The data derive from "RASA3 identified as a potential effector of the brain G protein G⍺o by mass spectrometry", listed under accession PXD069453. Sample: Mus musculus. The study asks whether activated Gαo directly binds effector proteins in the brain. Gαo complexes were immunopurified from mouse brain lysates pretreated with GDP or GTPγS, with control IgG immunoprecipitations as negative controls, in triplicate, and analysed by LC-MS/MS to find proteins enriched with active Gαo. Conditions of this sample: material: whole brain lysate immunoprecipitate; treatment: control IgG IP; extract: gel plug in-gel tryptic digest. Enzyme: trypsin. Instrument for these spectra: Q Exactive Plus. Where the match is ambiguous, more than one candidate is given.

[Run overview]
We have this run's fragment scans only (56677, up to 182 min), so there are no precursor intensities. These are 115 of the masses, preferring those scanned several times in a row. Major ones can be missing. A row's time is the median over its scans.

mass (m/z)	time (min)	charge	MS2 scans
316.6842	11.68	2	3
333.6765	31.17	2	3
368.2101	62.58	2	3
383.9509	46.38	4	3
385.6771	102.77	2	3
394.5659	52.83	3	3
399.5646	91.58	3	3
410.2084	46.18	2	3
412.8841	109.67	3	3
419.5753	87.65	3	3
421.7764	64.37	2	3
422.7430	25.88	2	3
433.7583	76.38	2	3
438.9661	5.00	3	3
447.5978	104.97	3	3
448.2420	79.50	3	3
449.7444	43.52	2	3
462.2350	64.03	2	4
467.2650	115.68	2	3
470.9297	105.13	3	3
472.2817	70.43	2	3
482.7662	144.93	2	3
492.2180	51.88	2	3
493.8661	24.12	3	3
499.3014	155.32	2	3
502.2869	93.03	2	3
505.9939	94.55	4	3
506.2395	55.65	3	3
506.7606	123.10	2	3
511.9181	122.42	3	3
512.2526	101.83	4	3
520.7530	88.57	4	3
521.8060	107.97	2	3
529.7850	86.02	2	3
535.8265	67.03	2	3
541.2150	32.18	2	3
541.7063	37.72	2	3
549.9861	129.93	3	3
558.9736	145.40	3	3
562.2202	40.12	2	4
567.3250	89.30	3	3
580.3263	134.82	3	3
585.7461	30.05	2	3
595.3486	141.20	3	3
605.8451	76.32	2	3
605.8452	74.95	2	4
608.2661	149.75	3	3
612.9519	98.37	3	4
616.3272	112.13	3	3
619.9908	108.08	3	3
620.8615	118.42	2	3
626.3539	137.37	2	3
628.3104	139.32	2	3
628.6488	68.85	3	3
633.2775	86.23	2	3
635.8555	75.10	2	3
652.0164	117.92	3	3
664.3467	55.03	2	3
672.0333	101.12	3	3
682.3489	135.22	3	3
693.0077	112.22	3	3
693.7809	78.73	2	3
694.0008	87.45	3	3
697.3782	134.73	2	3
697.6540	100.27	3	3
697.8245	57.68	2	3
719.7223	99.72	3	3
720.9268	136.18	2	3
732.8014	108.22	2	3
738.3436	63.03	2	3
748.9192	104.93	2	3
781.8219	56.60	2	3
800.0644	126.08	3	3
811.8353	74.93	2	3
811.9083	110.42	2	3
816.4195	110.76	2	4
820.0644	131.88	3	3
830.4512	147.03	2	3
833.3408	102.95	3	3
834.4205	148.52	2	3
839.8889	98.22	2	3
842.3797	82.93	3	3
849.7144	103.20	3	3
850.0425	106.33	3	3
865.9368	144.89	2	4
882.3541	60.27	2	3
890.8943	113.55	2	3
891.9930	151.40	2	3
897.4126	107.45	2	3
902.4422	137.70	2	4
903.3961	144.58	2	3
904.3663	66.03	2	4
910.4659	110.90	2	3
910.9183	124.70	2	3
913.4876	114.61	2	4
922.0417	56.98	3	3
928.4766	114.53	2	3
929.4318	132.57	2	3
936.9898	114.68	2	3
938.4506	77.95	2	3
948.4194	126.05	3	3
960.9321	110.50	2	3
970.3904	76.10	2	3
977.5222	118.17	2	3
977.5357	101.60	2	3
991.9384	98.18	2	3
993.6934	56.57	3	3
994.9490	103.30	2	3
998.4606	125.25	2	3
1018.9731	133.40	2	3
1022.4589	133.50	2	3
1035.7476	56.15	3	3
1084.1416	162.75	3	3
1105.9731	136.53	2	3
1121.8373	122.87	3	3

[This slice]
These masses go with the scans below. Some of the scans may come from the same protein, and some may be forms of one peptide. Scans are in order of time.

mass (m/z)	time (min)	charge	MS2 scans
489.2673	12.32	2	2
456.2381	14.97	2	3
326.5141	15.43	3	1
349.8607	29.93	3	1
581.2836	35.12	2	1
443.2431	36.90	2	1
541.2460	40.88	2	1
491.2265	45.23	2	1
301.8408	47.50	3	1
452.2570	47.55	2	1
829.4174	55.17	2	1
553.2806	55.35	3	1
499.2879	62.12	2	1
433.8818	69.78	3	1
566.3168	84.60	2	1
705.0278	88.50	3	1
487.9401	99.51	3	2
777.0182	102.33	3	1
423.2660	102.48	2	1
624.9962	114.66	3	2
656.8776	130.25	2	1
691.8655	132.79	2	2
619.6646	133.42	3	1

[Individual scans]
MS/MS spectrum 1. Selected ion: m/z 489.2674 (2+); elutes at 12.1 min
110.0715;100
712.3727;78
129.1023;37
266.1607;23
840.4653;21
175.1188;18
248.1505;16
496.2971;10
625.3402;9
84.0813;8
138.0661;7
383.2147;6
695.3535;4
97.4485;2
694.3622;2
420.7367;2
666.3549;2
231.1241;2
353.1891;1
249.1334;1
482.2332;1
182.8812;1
Peak assignments: 84.0813 (Imm-K-NH3), 110.0715 (Imm-H), 175.1188 (y1+), 248.1505 (b2-H2O+), 249.1334 (b2-NH3+), 266.1607 (b2+), 383.2147 (y3+), 420.7367 (y7++), 666.3549 (b6+), 694.3622 (y6-H2O+), 712.3727 (y6+), 840.4653 (y7+)
Likeliest peptide: HKETVAHR - more likely than not, 75%

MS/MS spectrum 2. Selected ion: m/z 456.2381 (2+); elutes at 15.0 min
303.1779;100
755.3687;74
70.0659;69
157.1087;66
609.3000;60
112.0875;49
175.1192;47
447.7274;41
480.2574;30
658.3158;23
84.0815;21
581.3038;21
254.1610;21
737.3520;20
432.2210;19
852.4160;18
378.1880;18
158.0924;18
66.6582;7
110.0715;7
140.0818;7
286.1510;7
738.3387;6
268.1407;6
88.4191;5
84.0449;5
Peak assignments: 70.0659 (Imm-P), 84.0449 (Imm-E-H2O), 112.0875 (Imm-R-NH3), 157.1087 (y1-H2O+), 158.0924 (y1-NH3+), 175.1192 (y1+), 254.1610 (b2+), 286.1510 (y2-NH3+), 303.1779 (y2+), 378.1880 (y6++), 432.2210 (y3+), 447.7274 (parent-NH3++), 480.2574 (b4+), 581.3038 (a5+), 609.3000 (b5+), 658.3158 (y5+), 737.3520 (b6+), 738.3387 (y6-NH3+), 755.3687 (y6+)
Likeliest peptide: RPPEEQR - almost certain, 99%
Source protein: Elongin-B (Elob, P62869)

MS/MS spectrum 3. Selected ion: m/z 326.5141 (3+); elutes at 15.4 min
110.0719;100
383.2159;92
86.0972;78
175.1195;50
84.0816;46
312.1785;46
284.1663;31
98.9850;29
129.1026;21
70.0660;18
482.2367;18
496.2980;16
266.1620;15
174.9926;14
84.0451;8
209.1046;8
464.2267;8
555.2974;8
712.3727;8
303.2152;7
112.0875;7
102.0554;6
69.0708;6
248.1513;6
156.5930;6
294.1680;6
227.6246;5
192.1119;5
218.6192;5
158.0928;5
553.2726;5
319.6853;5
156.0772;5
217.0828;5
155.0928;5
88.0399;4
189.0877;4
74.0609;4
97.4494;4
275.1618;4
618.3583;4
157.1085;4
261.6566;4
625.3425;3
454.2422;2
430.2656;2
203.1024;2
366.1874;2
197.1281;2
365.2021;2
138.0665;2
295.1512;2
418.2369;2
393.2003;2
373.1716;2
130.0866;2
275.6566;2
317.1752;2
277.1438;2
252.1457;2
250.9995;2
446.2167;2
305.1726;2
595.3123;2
Peak assignments: 74.0609 (Imm-T), 84.0451 (Imm-E-H2O), 84.0816 (Imm-K-NH3), 102.0554 (Imm-E), 110.0719 (Imm-H), 112.0875 (Imm-R-NH3), 156.5930 (y2++), 157.1085 (y1-H2O+), 158.0928 (y1-NH3+), 175.1195 (y1+), 192.1119 (y3++), 209.1046 (internal-AH), 294.1680 (y2-H2O+), 295.1512 (y2-NH3+), 312.1785 (y2+), 366.1874 (y3-NH3+), 383.2159 (y3+)
Likeliest peptide: HEKTVAHR - about even, 55%; else HKETVAHR - less likely, 20%
Source protein: Predicted gene, EG328264 (Gm5084, Q8CAZ1), if the peptide is right

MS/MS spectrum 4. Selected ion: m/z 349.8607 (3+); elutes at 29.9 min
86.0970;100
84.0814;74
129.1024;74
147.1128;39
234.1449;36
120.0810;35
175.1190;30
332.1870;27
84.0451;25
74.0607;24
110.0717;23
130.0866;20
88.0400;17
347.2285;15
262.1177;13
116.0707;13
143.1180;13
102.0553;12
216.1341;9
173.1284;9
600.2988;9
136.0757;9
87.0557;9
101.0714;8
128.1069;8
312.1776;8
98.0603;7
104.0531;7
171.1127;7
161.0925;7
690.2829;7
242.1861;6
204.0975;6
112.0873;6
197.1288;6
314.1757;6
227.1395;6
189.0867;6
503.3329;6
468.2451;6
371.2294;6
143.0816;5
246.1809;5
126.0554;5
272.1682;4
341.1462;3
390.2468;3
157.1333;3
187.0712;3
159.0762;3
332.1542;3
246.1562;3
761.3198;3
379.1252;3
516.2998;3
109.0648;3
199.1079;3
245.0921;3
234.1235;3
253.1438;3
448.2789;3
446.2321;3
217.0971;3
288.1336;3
Peak assignments: 74.0607 (y1++), 84.0451 (Imm-E-H2O), 84.0814 (Imm-K-NH3), 86.0970 (Imm-L/I), 87.0557 (Imm-N), 88.0400 (Imm-D), 102.0553 (Imm-E), 109.0648 (y2-NH3++), 129.1024 (y1-H2O+), 130.0866 (y1-NH3+), 147.1128 (y1+), 216.1341 (y2-H2O+), 234.1449 (y2+), 242.1861 (b2+), 347.2285 (y3+), 371.2294 (b3+), 448.2789 (y4+), 468.2451 (b4-NH3+), 600.2988 (b5+)
Likeliest peptide: KLENDTISK - almost certain, 99%
Source protein: Coiled-coil domain-containing protein 6 (Ccdc6, D3YZP9)

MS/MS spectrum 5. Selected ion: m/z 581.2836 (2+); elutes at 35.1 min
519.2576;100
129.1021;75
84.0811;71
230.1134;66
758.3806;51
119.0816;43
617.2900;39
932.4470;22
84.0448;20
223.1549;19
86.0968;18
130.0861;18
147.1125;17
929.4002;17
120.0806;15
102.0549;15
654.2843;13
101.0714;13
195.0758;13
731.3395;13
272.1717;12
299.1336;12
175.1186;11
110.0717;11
Peak assignments: 84.0448 (Imm-Q-NH3), 84.0811 (Imm-K-NH3), 101.0714 (Imm-Q), 129.1021 (y1-H2O+), 130.0861 (y1-NH3+), 147.1125 (y1+), 230.1134 (b2+), 299.1336 (b3-H2O+), 519.2576 (y5+), 758.3806 (y8+), 932.4470 (y10+)
Likeliest peptide: TQSSPAAPGSMK - highly likely, 90%
Source protein: Histone deacetylase 5 (Hdac5, Q9Z2V6)

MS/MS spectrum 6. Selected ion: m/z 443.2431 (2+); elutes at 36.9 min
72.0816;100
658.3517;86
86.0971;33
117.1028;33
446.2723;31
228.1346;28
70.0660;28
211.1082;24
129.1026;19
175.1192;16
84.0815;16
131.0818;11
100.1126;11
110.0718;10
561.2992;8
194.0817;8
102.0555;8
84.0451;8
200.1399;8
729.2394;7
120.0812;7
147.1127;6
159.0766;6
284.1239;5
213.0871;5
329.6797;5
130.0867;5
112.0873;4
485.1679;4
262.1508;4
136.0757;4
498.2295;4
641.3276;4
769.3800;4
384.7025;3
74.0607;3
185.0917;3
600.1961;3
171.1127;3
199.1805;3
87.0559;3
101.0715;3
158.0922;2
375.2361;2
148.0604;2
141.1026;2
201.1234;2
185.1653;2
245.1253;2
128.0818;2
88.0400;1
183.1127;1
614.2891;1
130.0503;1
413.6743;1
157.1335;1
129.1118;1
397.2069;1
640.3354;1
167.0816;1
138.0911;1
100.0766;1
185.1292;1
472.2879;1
Peak assignments: 70.0660 (Imm-P), 72.0816 (Imm-V), 84.0451 (Imm-Q-NH3), 86.0971 (Imm-L/I), 88.0400 (Imm-D), 101.0715 (Imm-Q), 112.0873 (Imm-R-NH3), 129.1118 (Imm-R), 157.1335 (internal-AI-CO), 158.0922 (y1-NH3+), 175.1192 (y1+), 183.1127 (internal-IS-H2O), 185.0917 (internal-PD-CO), 185.1292 (internal-AI), 200.1399 (a2+), 201.1234 (internal-IS), 211.1082 (b2-NH3+), 213.0871 (internal-PD), 228.1346 (b2+), 245.1253 (y2-NH3+), 262.1508 (y2+), 284.1239 (internal-PDA), 329.6797 (y6++), 375.2361 (y3+), 384.7025 (y7-H2O++), 397.2069 (internal-PDAI), 446.2723 (y4+), 561.2992 (y5+), 640.3354 (y6-H2O+), 641.3276 (y6-NH3+), 658.3517 (y6+), 769.3800 (y7-NH3+)
Likeliest peptide: VQPDAISR - almost certain, 99%
Source protein: Myotubularin-related protein 5 (Sbf1, Q6ZPE2)

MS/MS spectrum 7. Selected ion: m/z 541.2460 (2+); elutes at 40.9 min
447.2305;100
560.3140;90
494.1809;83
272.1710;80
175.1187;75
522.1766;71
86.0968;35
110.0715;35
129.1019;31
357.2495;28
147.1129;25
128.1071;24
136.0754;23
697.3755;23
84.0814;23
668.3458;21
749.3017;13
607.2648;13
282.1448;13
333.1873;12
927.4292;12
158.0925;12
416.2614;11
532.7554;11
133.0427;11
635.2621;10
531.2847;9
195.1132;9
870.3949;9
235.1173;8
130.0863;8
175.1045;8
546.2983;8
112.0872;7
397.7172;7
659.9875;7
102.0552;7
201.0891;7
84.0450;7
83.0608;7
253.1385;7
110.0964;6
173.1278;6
Peak assignments: 86.0968 (Imm-L/I), 110.0715 (Imm-H), 112.0872 (Imm-R-NH3), 158.0925 (y1-NH3+), 175.1187 (y1+), 235.1173 (internal-PH), 333.1873 (y3+), 397.7172 (y7++), 447.2305 (y4+), 494.1809 (a5+), 522.1766 (b5+), 560.3140 (y5+), 607.2648 (a6+), 635.2621 (b6+), 697.3755 (y6+), 749.3017 (b7+)
Likeliest peptide: C[+39.9949]SGPHINSAR - more likely than not, 70%
Source protein: Myotubularin-related protein 5 (Sbf1, Q6ZPE2), if the peptide is right

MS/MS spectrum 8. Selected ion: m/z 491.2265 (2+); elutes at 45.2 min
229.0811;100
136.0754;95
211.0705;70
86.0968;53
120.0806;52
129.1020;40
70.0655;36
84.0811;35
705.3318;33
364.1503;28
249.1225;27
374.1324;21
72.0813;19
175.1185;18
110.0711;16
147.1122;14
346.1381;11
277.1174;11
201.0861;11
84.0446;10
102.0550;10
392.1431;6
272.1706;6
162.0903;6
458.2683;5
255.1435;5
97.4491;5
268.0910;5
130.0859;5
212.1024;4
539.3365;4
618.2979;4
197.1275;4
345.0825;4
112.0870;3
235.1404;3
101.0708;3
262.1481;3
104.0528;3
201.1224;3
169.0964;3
Peak assignments: 70.0655 (Imm-P), 72.0813 (Imm-V), 84.0446 (Imm-E-H2O), 102.0550 (Imm-E), 112.0870 (Imm-R-NH3), 120.0806 (Imm-F), 175.1185 (y1+), 249.1225 (a2+), 255.1435 (y2-NH3+), 272.1706 (y2+), 277.1174 (b2+), 346.1381 (b3-H2O+), 364.1503 (b3+), 458.2683 (y4+), 618.2979 (y5+), 705.3318 (y6+)
Likeliest peptide: FESC[+57.0215]SVPR - almost certain, 99%
Source protein: Guanylate cyclase soluble subunit alpha-1 (Gucy1a1, Q9ERL9)

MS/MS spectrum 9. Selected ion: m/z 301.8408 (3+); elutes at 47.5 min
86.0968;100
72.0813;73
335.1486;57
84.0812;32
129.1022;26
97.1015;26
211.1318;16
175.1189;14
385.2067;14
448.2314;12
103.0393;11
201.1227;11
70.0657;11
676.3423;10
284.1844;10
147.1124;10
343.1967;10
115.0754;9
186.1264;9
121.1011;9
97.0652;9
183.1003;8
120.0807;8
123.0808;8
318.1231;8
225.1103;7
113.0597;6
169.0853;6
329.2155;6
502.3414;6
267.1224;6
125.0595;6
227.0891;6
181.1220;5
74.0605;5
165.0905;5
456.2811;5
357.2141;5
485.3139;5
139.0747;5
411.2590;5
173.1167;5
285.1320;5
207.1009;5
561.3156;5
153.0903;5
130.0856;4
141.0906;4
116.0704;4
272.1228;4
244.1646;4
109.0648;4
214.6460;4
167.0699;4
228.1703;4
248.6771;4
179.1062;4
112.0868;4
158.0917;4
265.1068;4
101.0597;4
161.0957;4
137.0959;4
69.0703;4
Peak assignments: 72.0813 (Imm-V), 84.0812 (Imm-K-NH3), 86.0968 (Imm-L/I), 112.0868 (Imm-R-NH3), 158.0917 (y1-NH3+), 175.1189 (y1+), 228.1703 (b2+), 318.1231 (y2-NH3+), 335.1486 (y2+), 343.1967 (b3+), 357.2141 (internal-KDI), 448.2314 (y3+), 456.2811 (b4+), 561.3156 (y4+), 676.3423 (y5+)
Likeliest peptide: VKDILC[+57.0215]R - almost certain, 99%
Source protein: Protein FAM98B (Fam98b, Q80VD1)

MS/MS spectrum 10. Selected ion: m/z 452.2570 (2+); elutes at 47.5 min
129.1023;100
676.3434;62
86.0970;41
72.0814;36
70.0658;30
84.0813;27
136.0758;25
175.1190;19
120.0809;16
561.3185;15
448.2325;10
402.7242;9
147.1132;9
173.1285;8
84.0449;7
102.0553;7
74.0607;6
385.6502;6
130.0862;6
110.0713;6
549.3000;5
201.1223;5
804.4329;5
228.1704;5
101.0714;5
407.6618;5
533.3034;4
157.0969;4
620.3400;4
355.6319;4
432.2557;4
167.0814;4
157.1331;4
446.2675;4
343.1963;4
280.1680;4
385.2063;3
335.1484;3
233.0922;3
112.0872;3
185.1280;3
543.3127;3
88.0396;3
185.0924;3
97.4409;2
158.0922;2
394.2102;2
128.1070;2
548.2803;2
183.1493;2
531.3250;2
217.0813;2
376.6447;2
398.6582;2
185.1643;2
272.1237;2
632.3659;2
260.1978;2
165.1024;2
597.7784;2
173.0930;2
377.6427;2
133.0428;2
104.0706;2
Same neutral mass as scan 9, at another charge and at about the same time. Shared peaks include that scan's b2+, b3+, y1+, y2+, y3+, y4+ and y5+.
Peak assignments: 72.0814 (Imm-V), 84.0813 (Imm-K-NH3), 86.0970 (Imm-L/I), 88.0396 (Imm-D), 112.0872 (Imm-R-NH3), 133.0428 (Imm-C(cam)), 158.0922 (y1-NH3+), 175.1190 (y1+), 228.1704 (b2+), 335.1484 (y2+), 343.1963 (b3+), 394.2102 (y6-NH3++), 402.7242 (y6++), 448.2325 (y3+), 561.3185 (y4+), 676.3434 (y5+), 804.4329 (y6+)
Likeliest peptide: VKDILC[+57.0215]R - almost certain, 99%
Source protein: Protein FAM98B (Fam98b, Q80VD1)

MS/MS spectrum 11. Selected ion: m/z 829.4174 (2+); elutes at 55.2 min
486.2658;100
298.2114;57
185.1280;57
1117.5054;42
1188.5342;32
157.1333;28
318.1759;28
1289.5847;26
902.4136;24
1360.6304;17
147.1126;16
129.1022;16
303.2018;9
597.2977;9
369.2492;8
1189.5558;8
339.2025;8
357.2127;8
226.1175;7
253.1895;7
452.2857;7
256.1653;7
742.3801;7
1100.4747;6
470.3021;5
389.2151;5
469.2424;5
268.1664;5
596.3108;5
Peak assignments: 129.1022 (y1-H2O+), 147.1126 (y1+), 157.1333 (a2+), 185.1280 (b2+), 226.1175 (internal-QP), 298.2114 (b3+), 318.1759 (y3+), 357.2127 (internal-LATA), 369.2492 (b4+), 389.2151 (y4+), 452.2857 (b5-H2O+), 469.2424 (y5-NH3+), 470.3021 (b5+), 486.2658 (y5+), 597.2977 (y6-NH3+), 742.3801 (y7+), 902.4136 (y8+), 1100.4747 (y10-NH3+), 1117.5054 (y10+), 1188.5342 (y11+), 1289.5847 (y12+), 1360.6304 (y13+)
Likeliest peptide: ALLATASQC[+57.0215]QQPAGNK - almost certain, 99%
Source protein: Adenylyl cyclase-associated protein 1 (Cap1, P40124)

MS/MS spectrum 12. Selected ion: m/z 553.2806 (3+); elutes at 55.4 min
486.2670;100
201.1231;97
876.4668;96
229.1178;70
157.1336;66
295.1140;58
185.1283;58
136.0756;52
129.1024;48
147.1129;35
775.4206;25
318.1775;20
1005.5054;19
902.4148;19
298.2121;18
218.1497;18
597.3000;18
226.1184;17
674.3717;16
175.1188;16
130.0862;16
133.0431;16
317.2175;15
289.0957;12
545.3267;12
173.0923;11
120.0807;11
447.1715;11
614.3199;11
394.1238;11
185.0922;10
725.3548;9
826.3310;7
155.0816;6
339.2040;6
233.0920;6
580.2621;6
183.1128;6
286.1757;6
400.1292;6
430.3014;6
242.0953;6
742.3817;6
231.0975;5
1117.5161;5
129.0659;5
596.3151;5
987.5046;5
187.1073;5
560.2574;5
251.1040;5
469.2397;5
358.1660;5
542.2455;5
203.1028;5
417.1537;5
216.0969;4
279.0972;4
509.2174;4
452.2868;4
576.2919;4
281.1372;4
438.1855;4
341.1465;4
The same neutral mass as scan 11, at another charge and at about the same time. The peaks in common include scan 11's b2+, b3+, y1+, y3+, y5+, y7+ and y8+.
Peak assignments: 129.1024 (y1-H2O+), 130.0862 (y1-NH3+), 133.0431 (Imm-C(cam)), 147.1129 (y1+), 157.1336 (a2+), 185.1283 (b2+), 226.1184 (internal-PAG), 286.1757 (internal-LAT), 298.2121 (b3+), 318.1775 (y3+), 417.1537 (internal-QC[+57.0215]Q), 452.2868 (b5-H2O+), 469.2397 (y5-NH3+), 486.2670 (y5+), 597.3000 (y6-NH3+), 614.3199 (y6+), 725.3548 (y7-NH3+), 742.3817 (y7+), 902.4148 (y8+)
Likeliest peptide: ALLATASQC[+57.0215]QQPAGNK - almost certain, 99%
Source protein: Adenylyl cyclase-associated protein 1 (Cap1, P40124)
Looks chimeric with: YDDMAAC[+57.0215]MK/2 at m/z 552.71, with 279.0972 (b2+), 394.1238 (b3+), 438.1855 (y3+), 509.2174 (y4+), 580.2621 (y5+), 826.3310 (y7+)

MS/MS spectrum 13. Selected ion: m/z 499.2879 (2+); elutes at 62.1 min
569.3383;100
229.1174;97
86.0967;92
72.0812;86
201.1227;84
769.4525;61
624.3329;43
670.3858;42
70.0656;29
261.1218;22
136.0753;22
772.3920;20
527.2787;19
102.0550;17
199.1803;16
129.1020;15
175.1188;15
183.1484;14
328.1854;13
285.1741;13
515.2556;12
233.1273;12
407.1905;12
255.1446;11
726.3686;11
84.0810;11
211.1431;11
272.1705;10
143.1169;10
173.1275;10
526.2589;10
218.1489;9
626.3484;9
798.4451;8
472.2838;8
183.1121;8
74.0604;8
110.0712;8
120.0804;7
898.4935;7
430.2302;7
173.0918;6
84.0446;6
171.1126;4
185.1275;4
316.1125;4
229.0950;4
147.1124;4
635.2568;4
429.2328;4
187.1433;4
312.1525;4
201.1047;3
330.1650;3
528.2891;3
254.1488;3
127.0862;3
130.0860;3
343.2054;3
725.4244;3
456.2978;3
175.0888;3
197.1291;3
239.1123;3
Peak assignments: 70.0656 (Imm-P), 72.0812 (Imm-V), 74.0604 (Imm-T), 84.0446 (Imm-E-H2O), 102.0550 (Imm-E), 175.1188 (y1+), 197.1291 (internal-VP), 201.1227 (a2+), 229.1174 (b2+), 255.1446 (y2-NH3+), 272.1705 (y2+), 285.1741 (y5++), 312.1525 (internal-EVT-H2O), 328.1854 (b3+), 330.1650 (internal-EVT), 429.2328 (b4+), 472.2838 (y4+), 569.3383 (y5+), 670.3858 (y6+), 769.4525 (y7+), 898.4935 (y8+)
Likeliest peptide: VEVTPTVPR - almost certain, 99%
Source protein: Hyccin 2 (Hycc2, Q8C729)

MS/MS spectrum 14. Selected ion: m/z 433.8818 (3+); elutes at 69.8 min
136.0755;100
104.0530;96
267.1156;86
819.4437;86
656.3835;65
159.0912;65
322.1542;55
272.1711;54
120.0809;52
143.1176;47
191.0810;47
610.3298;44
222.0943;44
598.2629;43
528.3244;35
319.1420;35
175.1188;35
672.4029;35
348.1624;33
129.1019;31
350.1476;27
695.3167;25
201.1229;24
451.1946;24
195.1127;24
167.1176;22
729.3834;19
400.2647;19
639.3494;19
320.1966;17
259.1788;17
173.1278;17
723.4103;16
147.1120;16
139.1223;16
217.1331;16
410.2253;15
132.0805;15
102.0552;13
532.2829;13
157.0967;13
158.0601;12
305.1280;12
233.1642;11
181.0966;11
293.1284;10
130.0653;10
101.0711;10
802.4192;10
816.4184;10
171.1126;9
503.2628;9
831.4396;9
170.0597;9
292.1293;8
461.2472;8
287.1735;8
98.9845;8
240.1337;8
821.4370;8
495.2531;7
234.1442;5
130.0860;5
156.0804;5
Peak assignments: 101.0711 (Imm-Q), 104.0530 (Imm-M), 136.0755 (Imm-Y), 159.0912 (Imm-W), 175.1188 (y1+), 267.1156 (a2+), 272.1711 (y2+), 292.1293 (internal-YQ), 322.1542 (internal-YW-CO), 350.1476 (internal-YW), 400.2647 (y3+), 410.2253 (y6++), 503.2628 (y7++), 528.3244 (y4+), 639.3494 (y5-NH3+), 656.3835 (y5+), 802.4192 (y6-NH3+), 819.4437 (y6+)
Likeliest peptide: MYWYQQKPR - almost certain, 99%
Source protein: Immunoglobulin kappa variable 4-68 (Igkv4-68, A0A0B4J1I7)

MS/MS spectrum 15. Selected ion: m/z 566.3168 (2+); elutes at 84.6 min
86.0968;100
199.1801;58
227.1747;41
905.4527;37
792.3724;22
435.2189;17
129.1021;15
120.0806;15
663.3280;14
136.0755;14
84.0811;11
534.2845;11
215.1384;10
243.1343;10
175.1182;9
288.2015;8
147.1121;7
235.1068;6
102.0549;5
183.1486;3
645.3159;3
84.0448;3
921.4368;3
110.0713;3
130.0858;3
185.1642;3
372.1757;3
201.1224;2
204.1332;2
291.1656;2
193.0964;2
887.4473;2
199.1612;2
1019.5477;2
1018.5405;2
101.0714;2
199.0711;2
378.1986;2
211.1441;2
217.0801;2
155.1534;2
Peak assignments: 84.0448 (Imm-E-H2O), 84.0811 (Imm-K-NH3), 86.0968 (Imm-L/I), 102.0549 (Imm-E), 129.1021 (y1-H2O+), 130.0858 (y1-NH3+), 147.1121 (y1+), 199.1801 (a2+), 204.1332 (y2+), 215.1384 (internal-LE-CO), 227.1747 (b2+), 243.1343 (internal-LE), 291.1656 (y3+), 372.1757 (internal-LEE), 378.1986 (y4+), 435.2189 (y5+), 534.2845 (y6+), 645.3159 (y7-H2O+), 663.3280 (y7+), 792.3724 (y8+), 887.4473 (y9-H2O+), 905.4527 (y9+), 1018.5405 (y10+), 1019.5477 (y10+ iso1)
Likeliest peptide: LLLEEVGSSGK - almost certain, 99%
Source protein: Double zinc ribbon and ankyrin repeat-containing protein 1 (Dzank1, Q8C008)

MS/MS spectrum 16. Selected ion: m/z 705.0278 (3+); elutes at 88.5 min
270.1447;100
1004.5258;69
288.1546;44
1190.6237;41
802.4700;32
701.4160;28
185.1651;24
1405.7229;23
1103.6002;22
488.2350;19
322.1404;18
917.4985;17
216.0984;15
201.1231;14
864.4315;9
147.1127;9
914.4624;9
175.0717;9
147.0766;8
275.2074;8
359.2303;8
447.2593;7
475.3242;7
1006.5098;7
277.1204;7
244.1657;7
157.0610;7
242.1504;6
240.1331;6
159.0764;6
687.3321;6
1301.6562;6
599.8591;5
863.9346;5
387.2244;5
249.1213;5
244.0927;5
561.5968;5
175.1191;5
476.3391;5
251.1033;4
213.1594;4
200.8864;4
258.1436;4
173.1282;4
Peak assignments: 147.0766 (a2+), 147.1127 (y1+), 157.0610 (b2-H2O+), 159.0764 (internal-SA), 173.1282 (internal-SL-CO), 175.0717 (b2+), 185.1651 (internal-LV-CO), 201.1231 (internal-SL), 213.1594 (internal-LV), 216.0984 (internal-SQ), 240.1331 (internal-VSA-H2O), 251.1033 (internal-YS), 258.1436 (internal-VSA), 270.1447 (b3-H2O+), 275.2074 (y2+), 288.1546 (b3+), 322.1404 (internal-SAY), 359.2303 (a4+), 387.2244 (b4+), 475.3242 (y4+), 701.4160 (y6+), 802.4700 (y7+), 863.9346 (y16++), 864.4315 (y16++ iso1), 917.4985 (y8+), 1004.5258 (y9+), 1103.6002 (y10+), 1190.6237 (y11+), 1301.6562 (y12-NH3+), 1405.7229 (y13+)
Likeliest peptide: SSLVSAYSQSVSDTPESIKK - almost certain, 99%
Source protein: Double zinc ribbon and ankyrin repeat-containing protein 1 (Dzank1, Q8C008)

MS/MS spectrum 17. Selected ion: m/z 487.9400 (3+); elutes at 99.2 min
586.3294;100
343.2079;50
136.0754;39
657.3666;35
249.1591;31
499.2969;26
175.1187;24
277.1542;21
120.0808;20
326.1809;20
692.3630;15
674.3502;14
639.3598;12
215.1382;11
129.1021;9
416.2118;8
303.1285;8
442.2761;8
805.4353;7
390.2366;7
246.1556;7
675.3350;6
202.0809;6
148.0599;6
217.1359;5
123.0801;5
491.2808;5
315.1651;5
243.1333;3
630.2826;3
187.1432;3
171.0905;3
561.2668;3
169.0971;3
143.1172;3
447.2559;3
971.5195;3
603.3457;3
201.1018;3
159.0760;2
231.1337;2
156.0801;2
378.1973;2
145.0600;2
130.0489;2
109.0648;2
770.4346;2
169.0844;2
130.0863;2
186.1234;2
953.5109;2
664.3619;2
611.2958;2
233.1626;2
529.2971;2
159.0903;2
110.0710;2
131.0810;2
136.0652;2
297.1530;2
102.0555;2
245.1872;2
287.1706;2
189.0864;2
Peak assignments: 131.0810 (internal-AS-CO), 136.0754 (Imm-Y), 145.0600 (internal-SG), 159.0760 (internal-AS), 169.0971 (internal-PA), 175.1187 (y1+), 187.1432 (internal-LT-CO), 189.0864 (internal-TS), 202.0809 (internal-SN), 215.1382 (internal-LT), 246.1556 (y2+), 249.1591 (a2+), 277.1542 (b2+), 297.1530 (internal-SNL-H2O), 303.1285 (internal-TSN), 315.1651 (internal-SNL), 326.1809 (y3-NH3+), 343.2079 (y3+), 390.2366 (b3+), 416.2118 (internal-LTSN), 442.2761 (y4+), 491.2808 (b4+), 499.2969 (y5+), 586.3294 (y6+), 639.3598 (y7-H2O+), 657.3666 (y7+), 664.3619 (a6+), 674.3502 (b6-H2O+), 675.3350 (b6-NH3+), 692.3630 (b6+), 953.5109 (y10-H2O+), 971.5195 (y10+)
Likeliest peptide: IYLTSNLASGVPAR - almost certain, 99%
Source protein: Immunoglobulin kappa variable 4-68 (Igkv4-68, A0A0B4J1I7)

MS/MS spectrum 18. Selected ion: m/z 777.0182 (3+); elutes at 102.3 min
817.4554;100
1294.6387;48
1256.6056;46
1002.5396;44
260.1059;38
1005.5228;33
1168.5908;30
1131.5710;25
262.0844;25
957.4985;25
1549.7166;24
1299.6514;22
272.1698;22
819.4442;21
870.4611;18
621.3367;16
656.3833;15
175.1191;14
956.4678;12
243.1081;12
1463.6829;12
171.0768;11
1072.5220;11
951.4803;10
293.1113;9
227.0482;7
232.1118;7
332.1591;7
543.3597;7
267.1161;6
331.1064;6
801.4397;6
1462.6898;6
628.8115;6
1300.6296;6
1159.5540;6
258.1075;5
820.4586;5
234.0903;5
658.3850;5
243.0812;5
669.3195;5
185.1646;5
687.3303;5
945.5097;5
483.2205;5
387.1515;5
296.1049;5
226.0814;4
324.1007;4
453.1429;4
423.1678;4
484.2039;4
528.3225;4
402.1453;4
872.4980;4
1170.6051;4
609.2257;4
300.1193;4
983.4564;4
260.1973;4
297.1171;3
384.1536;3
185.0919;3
Against scan 14, the neutral mass is about 1029.41 Da heavier. Shared peaks include that scan's y1+, y2+, y4+, y5+ and y6+.
Peak assignments: 175.1191 (y1+), 234.0903 (a2+), 262.0844 (b2+), 272.1698 (y2+), 331.1064 (b3-H2O+), 402.1453 (b4-H2O+), 528.3225 (y4+), 656.3833 (y5+), 819.4442 (y6+), 1005.5228 (y7+), 1168.5908 (y8+), 1462.6898 (y10+), 1549.7166 (y11+)
Likeliest peptide: TC[+57.0215]SASSSVSYMYWYQQKPR - almost certain, 99%
Source protein: Immunoglobulin kappa variable 4-68 (Igkv4-68, A0A0B4J1I7)

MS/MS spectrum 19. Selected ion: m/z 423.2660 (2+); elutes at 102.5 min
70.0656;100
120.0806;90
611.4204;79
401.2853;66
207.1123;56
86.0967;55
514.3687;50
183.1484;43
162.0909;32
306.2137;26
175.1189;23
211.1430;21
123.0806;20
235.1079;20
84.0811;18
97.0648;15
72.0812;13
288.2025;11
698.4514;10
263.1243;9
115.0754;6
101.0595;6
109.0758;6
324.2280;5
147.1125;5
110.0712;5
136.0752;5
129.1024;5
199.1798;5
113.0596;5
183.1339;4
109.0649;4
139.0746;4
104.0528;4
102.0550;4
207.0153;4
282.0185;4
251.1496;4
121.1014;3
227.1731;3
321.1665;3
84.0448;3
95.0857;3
Peak assignments: 70.0656 (Imm-P), 86.0967 (Imm-L/I), 120.0806 (Imm-F), 175.1189 (y1+), 183.1484 (internal-PI-CO), 199.1798 (internal-IL-CO), 207.1123 (a2+), 211.1430 (internal-PI), 227.1731 (internal-IL), 235.1079 (b2+), 288.2025 (y2+), 306.2137 (y5++), 324.2280 (internal-PIL), 401.2853 (y3+), 514.3687 (y4+), 611.4204 (y5+), 698.4514 (y6+)
Likeliest peptide: FSPILIR - almost certain, 99%
Source protein: Vacuolar protein sorting-associated protein 18 homolog (Vps18, Q8R307)

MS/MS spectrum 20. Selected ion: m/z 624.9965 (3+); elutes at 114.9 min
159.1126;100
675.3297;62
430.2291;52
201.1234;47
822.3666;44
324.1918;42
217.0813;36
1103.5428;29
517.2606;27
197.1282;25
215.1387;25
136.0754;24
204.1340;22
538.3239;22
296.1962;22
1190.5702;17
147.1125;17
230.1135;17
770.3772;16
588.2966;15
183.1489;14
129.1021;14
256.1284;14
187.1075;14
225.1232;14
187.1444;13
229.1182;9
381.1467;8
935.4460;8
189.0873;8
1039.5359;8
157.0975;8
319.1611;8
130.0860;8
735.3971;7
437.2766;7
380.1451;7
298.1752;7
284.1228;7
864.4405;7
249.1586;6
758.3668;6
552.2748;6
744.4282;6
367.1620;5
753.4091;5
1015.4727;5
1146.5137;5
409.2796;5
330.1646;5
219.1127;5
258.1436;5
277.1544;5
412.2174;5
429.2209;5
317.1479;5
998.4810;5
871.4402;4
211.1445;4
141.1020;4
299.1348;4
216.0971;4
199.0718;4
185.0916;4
Peak assignments: 129.1021 (y1-H2O+), 130.0860 (y1-NH3+), 147.1125 (y1+), 157.0975 (internal-SP-CO), 185.0916 (internal-SP), 187.1444 (internal-LT-CO), 197.1282 (internal-LT-H2O), 215.1387 (internal-LT), 216.0971 (internal-QS), 225.1232 (b2-NH3+), 230.1135 (internal-TQ), 256.1284 (internal-SPA), 258.1436 (y2-H2O+), 284.1228 (internal-PGE), 299.1348 (internal-TQS-H2O), 317.1479 (internal-TQS), 324.1918 (b3-NH3+), 412.2174 (y4-H2O+), 430.2291 (y4+), 437.2766 (b4-NH3+), 517.2606 (y5+), 538.3239 (b5-NH3+), 552.2748 (y11++), 588.2966 (y6+), 675.3297 (y7+), 753.4091 (b7-NH3+), 758.3668 (y15-NH3++), 822.3666 (y8+), 864.4405 (y17-NH3++), 935.4460 (y9+), 1039.5359 (y11-CH4SO+), 1103.5428 (y11+), 1190.5702 (y12+)
Likeliest peptide: QIVLTQSPAIM[+15.9949]SASPGEK - about even, 50%; else QIVLTQSPALM[+15.9949]SASPGEK - about even, 50%
Source protein: Immunoglobulin kappa variable 4-68 (Igkv4-68, A0A0B4J1I7)

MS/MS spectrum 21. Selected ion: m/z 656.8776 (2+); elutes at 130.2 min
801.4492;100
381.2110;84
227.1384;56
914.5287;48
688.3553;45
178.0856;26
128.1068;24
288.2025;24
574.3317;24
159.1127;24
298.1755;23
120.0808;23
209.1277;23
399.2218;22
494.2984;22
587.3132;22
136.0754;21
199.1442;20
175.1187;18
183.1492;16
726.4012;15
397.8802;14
Peak assignments: nothing assigned
Likeliest peptide: no reliable match

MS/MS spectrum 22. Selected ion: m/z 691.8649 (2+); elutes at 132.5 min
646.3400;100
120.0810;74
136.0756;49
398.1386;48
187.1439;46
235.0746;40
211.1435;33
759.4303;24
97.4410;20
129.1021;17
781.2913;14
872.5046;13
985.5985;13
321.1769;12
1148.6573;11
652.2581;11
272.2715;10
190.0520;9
Peak assignments: 129.1021 (y1-H2O+), 136.0756 (Imm-Y), 211.1435 (internal-LP), 235.0746 (b2+), 321.1769 (y3+), 398.1386 (b3+), 646.3400 (y6+), 759.4303 (y7+), 872.5046 (y8+), 985.5985 (y9+), 1148.6573 (y10+)
Likeliest peptide: M[+15.9949]SYLLLPLDSSK - almost certain, 99%
Source protein: Myotubularin-related protein 5 (Sbf1, Q6ZPE2)

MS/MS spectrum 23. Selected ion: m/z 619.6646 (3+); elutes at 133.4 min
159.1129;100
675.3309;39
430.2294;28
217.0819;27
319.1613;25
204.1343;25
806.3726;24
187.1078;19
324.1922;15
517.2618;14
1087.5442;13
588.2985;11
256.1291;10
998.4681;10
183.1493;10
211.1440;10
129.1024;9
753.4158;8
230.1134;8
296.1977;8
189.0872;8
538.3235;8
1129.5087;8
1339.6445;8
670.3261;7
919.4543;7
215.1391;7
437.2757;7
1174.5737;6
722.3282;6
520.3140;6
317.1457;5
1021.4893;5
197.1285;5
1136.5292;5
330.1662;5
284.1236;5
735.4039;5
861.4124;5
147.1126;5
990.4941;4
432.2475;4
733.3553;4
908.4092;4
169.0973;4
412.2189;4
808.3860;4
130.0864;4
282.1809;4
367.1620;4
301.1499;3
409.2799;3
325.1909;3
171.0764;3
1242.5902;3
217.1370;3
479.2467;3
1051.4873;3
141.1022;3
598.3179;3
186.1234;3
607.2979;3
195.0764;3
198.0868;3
Peak assignments: 129.1024 (y1-H2O+), 130.0864 (y1-NH3+), 147.1126 (y1+), 256.1291 (internal-SPA), 282.1809 (internal-PAI), 284.1236 (internal-PGE), 317.1457 (internal-TQS), 324.1922 (b3-NH3+), 412.2189 (y4-H2O+), 430.2294 (y4+), 437.2757 (b4-NH3+), 517.2618 (y5+), 538.3235 (b5-NH3+), 588.2985 (y6+), 675.3309 (y7+), 753.4158 (b7-NH3+), 806.3726 (y8+), 919.4543 (y9+), 990.4941 (y10+), 1087.5442 (y11+), 1174.5737 (y12+)
Likeliest peptide: QIVLTQSPAIMSASPGEK - about even, 50%; else QIVLTQSPALMSASPGEK - about even, 50%
Source protein: Immunoglobulin kappa variable 4-68 (Igkv4-68, A0A0B4J1I7)

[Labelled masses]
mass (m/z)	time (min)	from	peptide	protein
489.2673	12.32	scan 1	HKETVAHR (uncertain)	-
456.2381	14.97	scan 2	RPPEEQR	Elob
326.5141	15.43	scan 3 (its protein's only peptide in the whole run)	HEKTVAHR (uncertain)	Predicted gene, EG328264 (Q8CAZ1), if the peptide is right (rests on one peptide)
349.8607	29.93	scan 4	KLENDTISK	Ccdc6
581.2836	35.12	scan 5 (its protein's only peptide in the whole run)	TQSSPAAPGSMK	Hdac5 (rests on one peptide)
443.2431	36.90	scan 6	VQPDAISR	Sbf1
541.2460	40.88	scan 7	C[+39.9949]SGPHINSAR (uncertain)	Sbf1, if the peptide is right
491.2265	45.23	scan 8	FESC[+57.0215]SVPR	Gucy1a1
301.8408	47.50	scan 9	VKDILC[+57.0215]R	Fam98b
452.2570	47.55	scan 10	VKDILC[+57.0215]R	Fam98b
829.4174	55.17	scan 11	ALLATASQC[+57.0215]QQPAGNK	Cap1
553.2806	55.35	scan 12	ALLATASQC[+57.0215]QQPAGNK	Cap1
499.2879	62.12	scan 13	VEVTPTVPR	Hycc2
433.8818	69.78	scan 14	MYWYQQKPR	Igkv4-68
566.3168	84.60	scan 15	LLLEEVGSSGK	Dzank1
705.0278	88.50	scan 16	SSLVSAYSQSVSDTPESIKK	Dzank1
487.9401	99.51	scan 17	IYLTSNLASGVPAR	Igkv4-68
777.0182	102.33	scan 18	TC[+57.0215]SASSSVSYMYWYQQKPR	Igkv4-68
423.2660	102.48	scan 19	FSPILIR	Vps18
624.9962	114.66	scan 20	QIVLTQSPAIM[+15.9949]SASPGEK (I or L uncertain)	Igkv4-68
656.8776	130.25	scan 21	unassigned	-
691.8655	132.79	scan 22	M[+15.9949]SYLLLPLDSSK	Sbf1
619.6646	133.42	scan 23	QIVLTQSPAIMSASPGEK (I or L uncertain)	Igkv4-68

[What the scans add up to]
- Scans 6 and 22: 2 peptides of Myotubularin-related protein 5 (Sbf1, Q6ZPE2). These scans cover residues 764-775 and 1645-1652 of its 1867 residues. Scan 7 may belong here too.
- Scans 14, 17, 18, 20 and 23: 4 peptides of Immunoglobulin kappa variable 4-68 (Igkv4-68, A0A0B4J1I7). These scans cover residues 23-40, 44-62 and 69-82 of its 117 residues.
- Scans 15 and 16: 2 peptides of Double zinc ribbon and ankyrin repeat-containing protein 1 (Dzank1, Q8C008). These scans cover residues 593-612 and 634-644 of its 778 residues.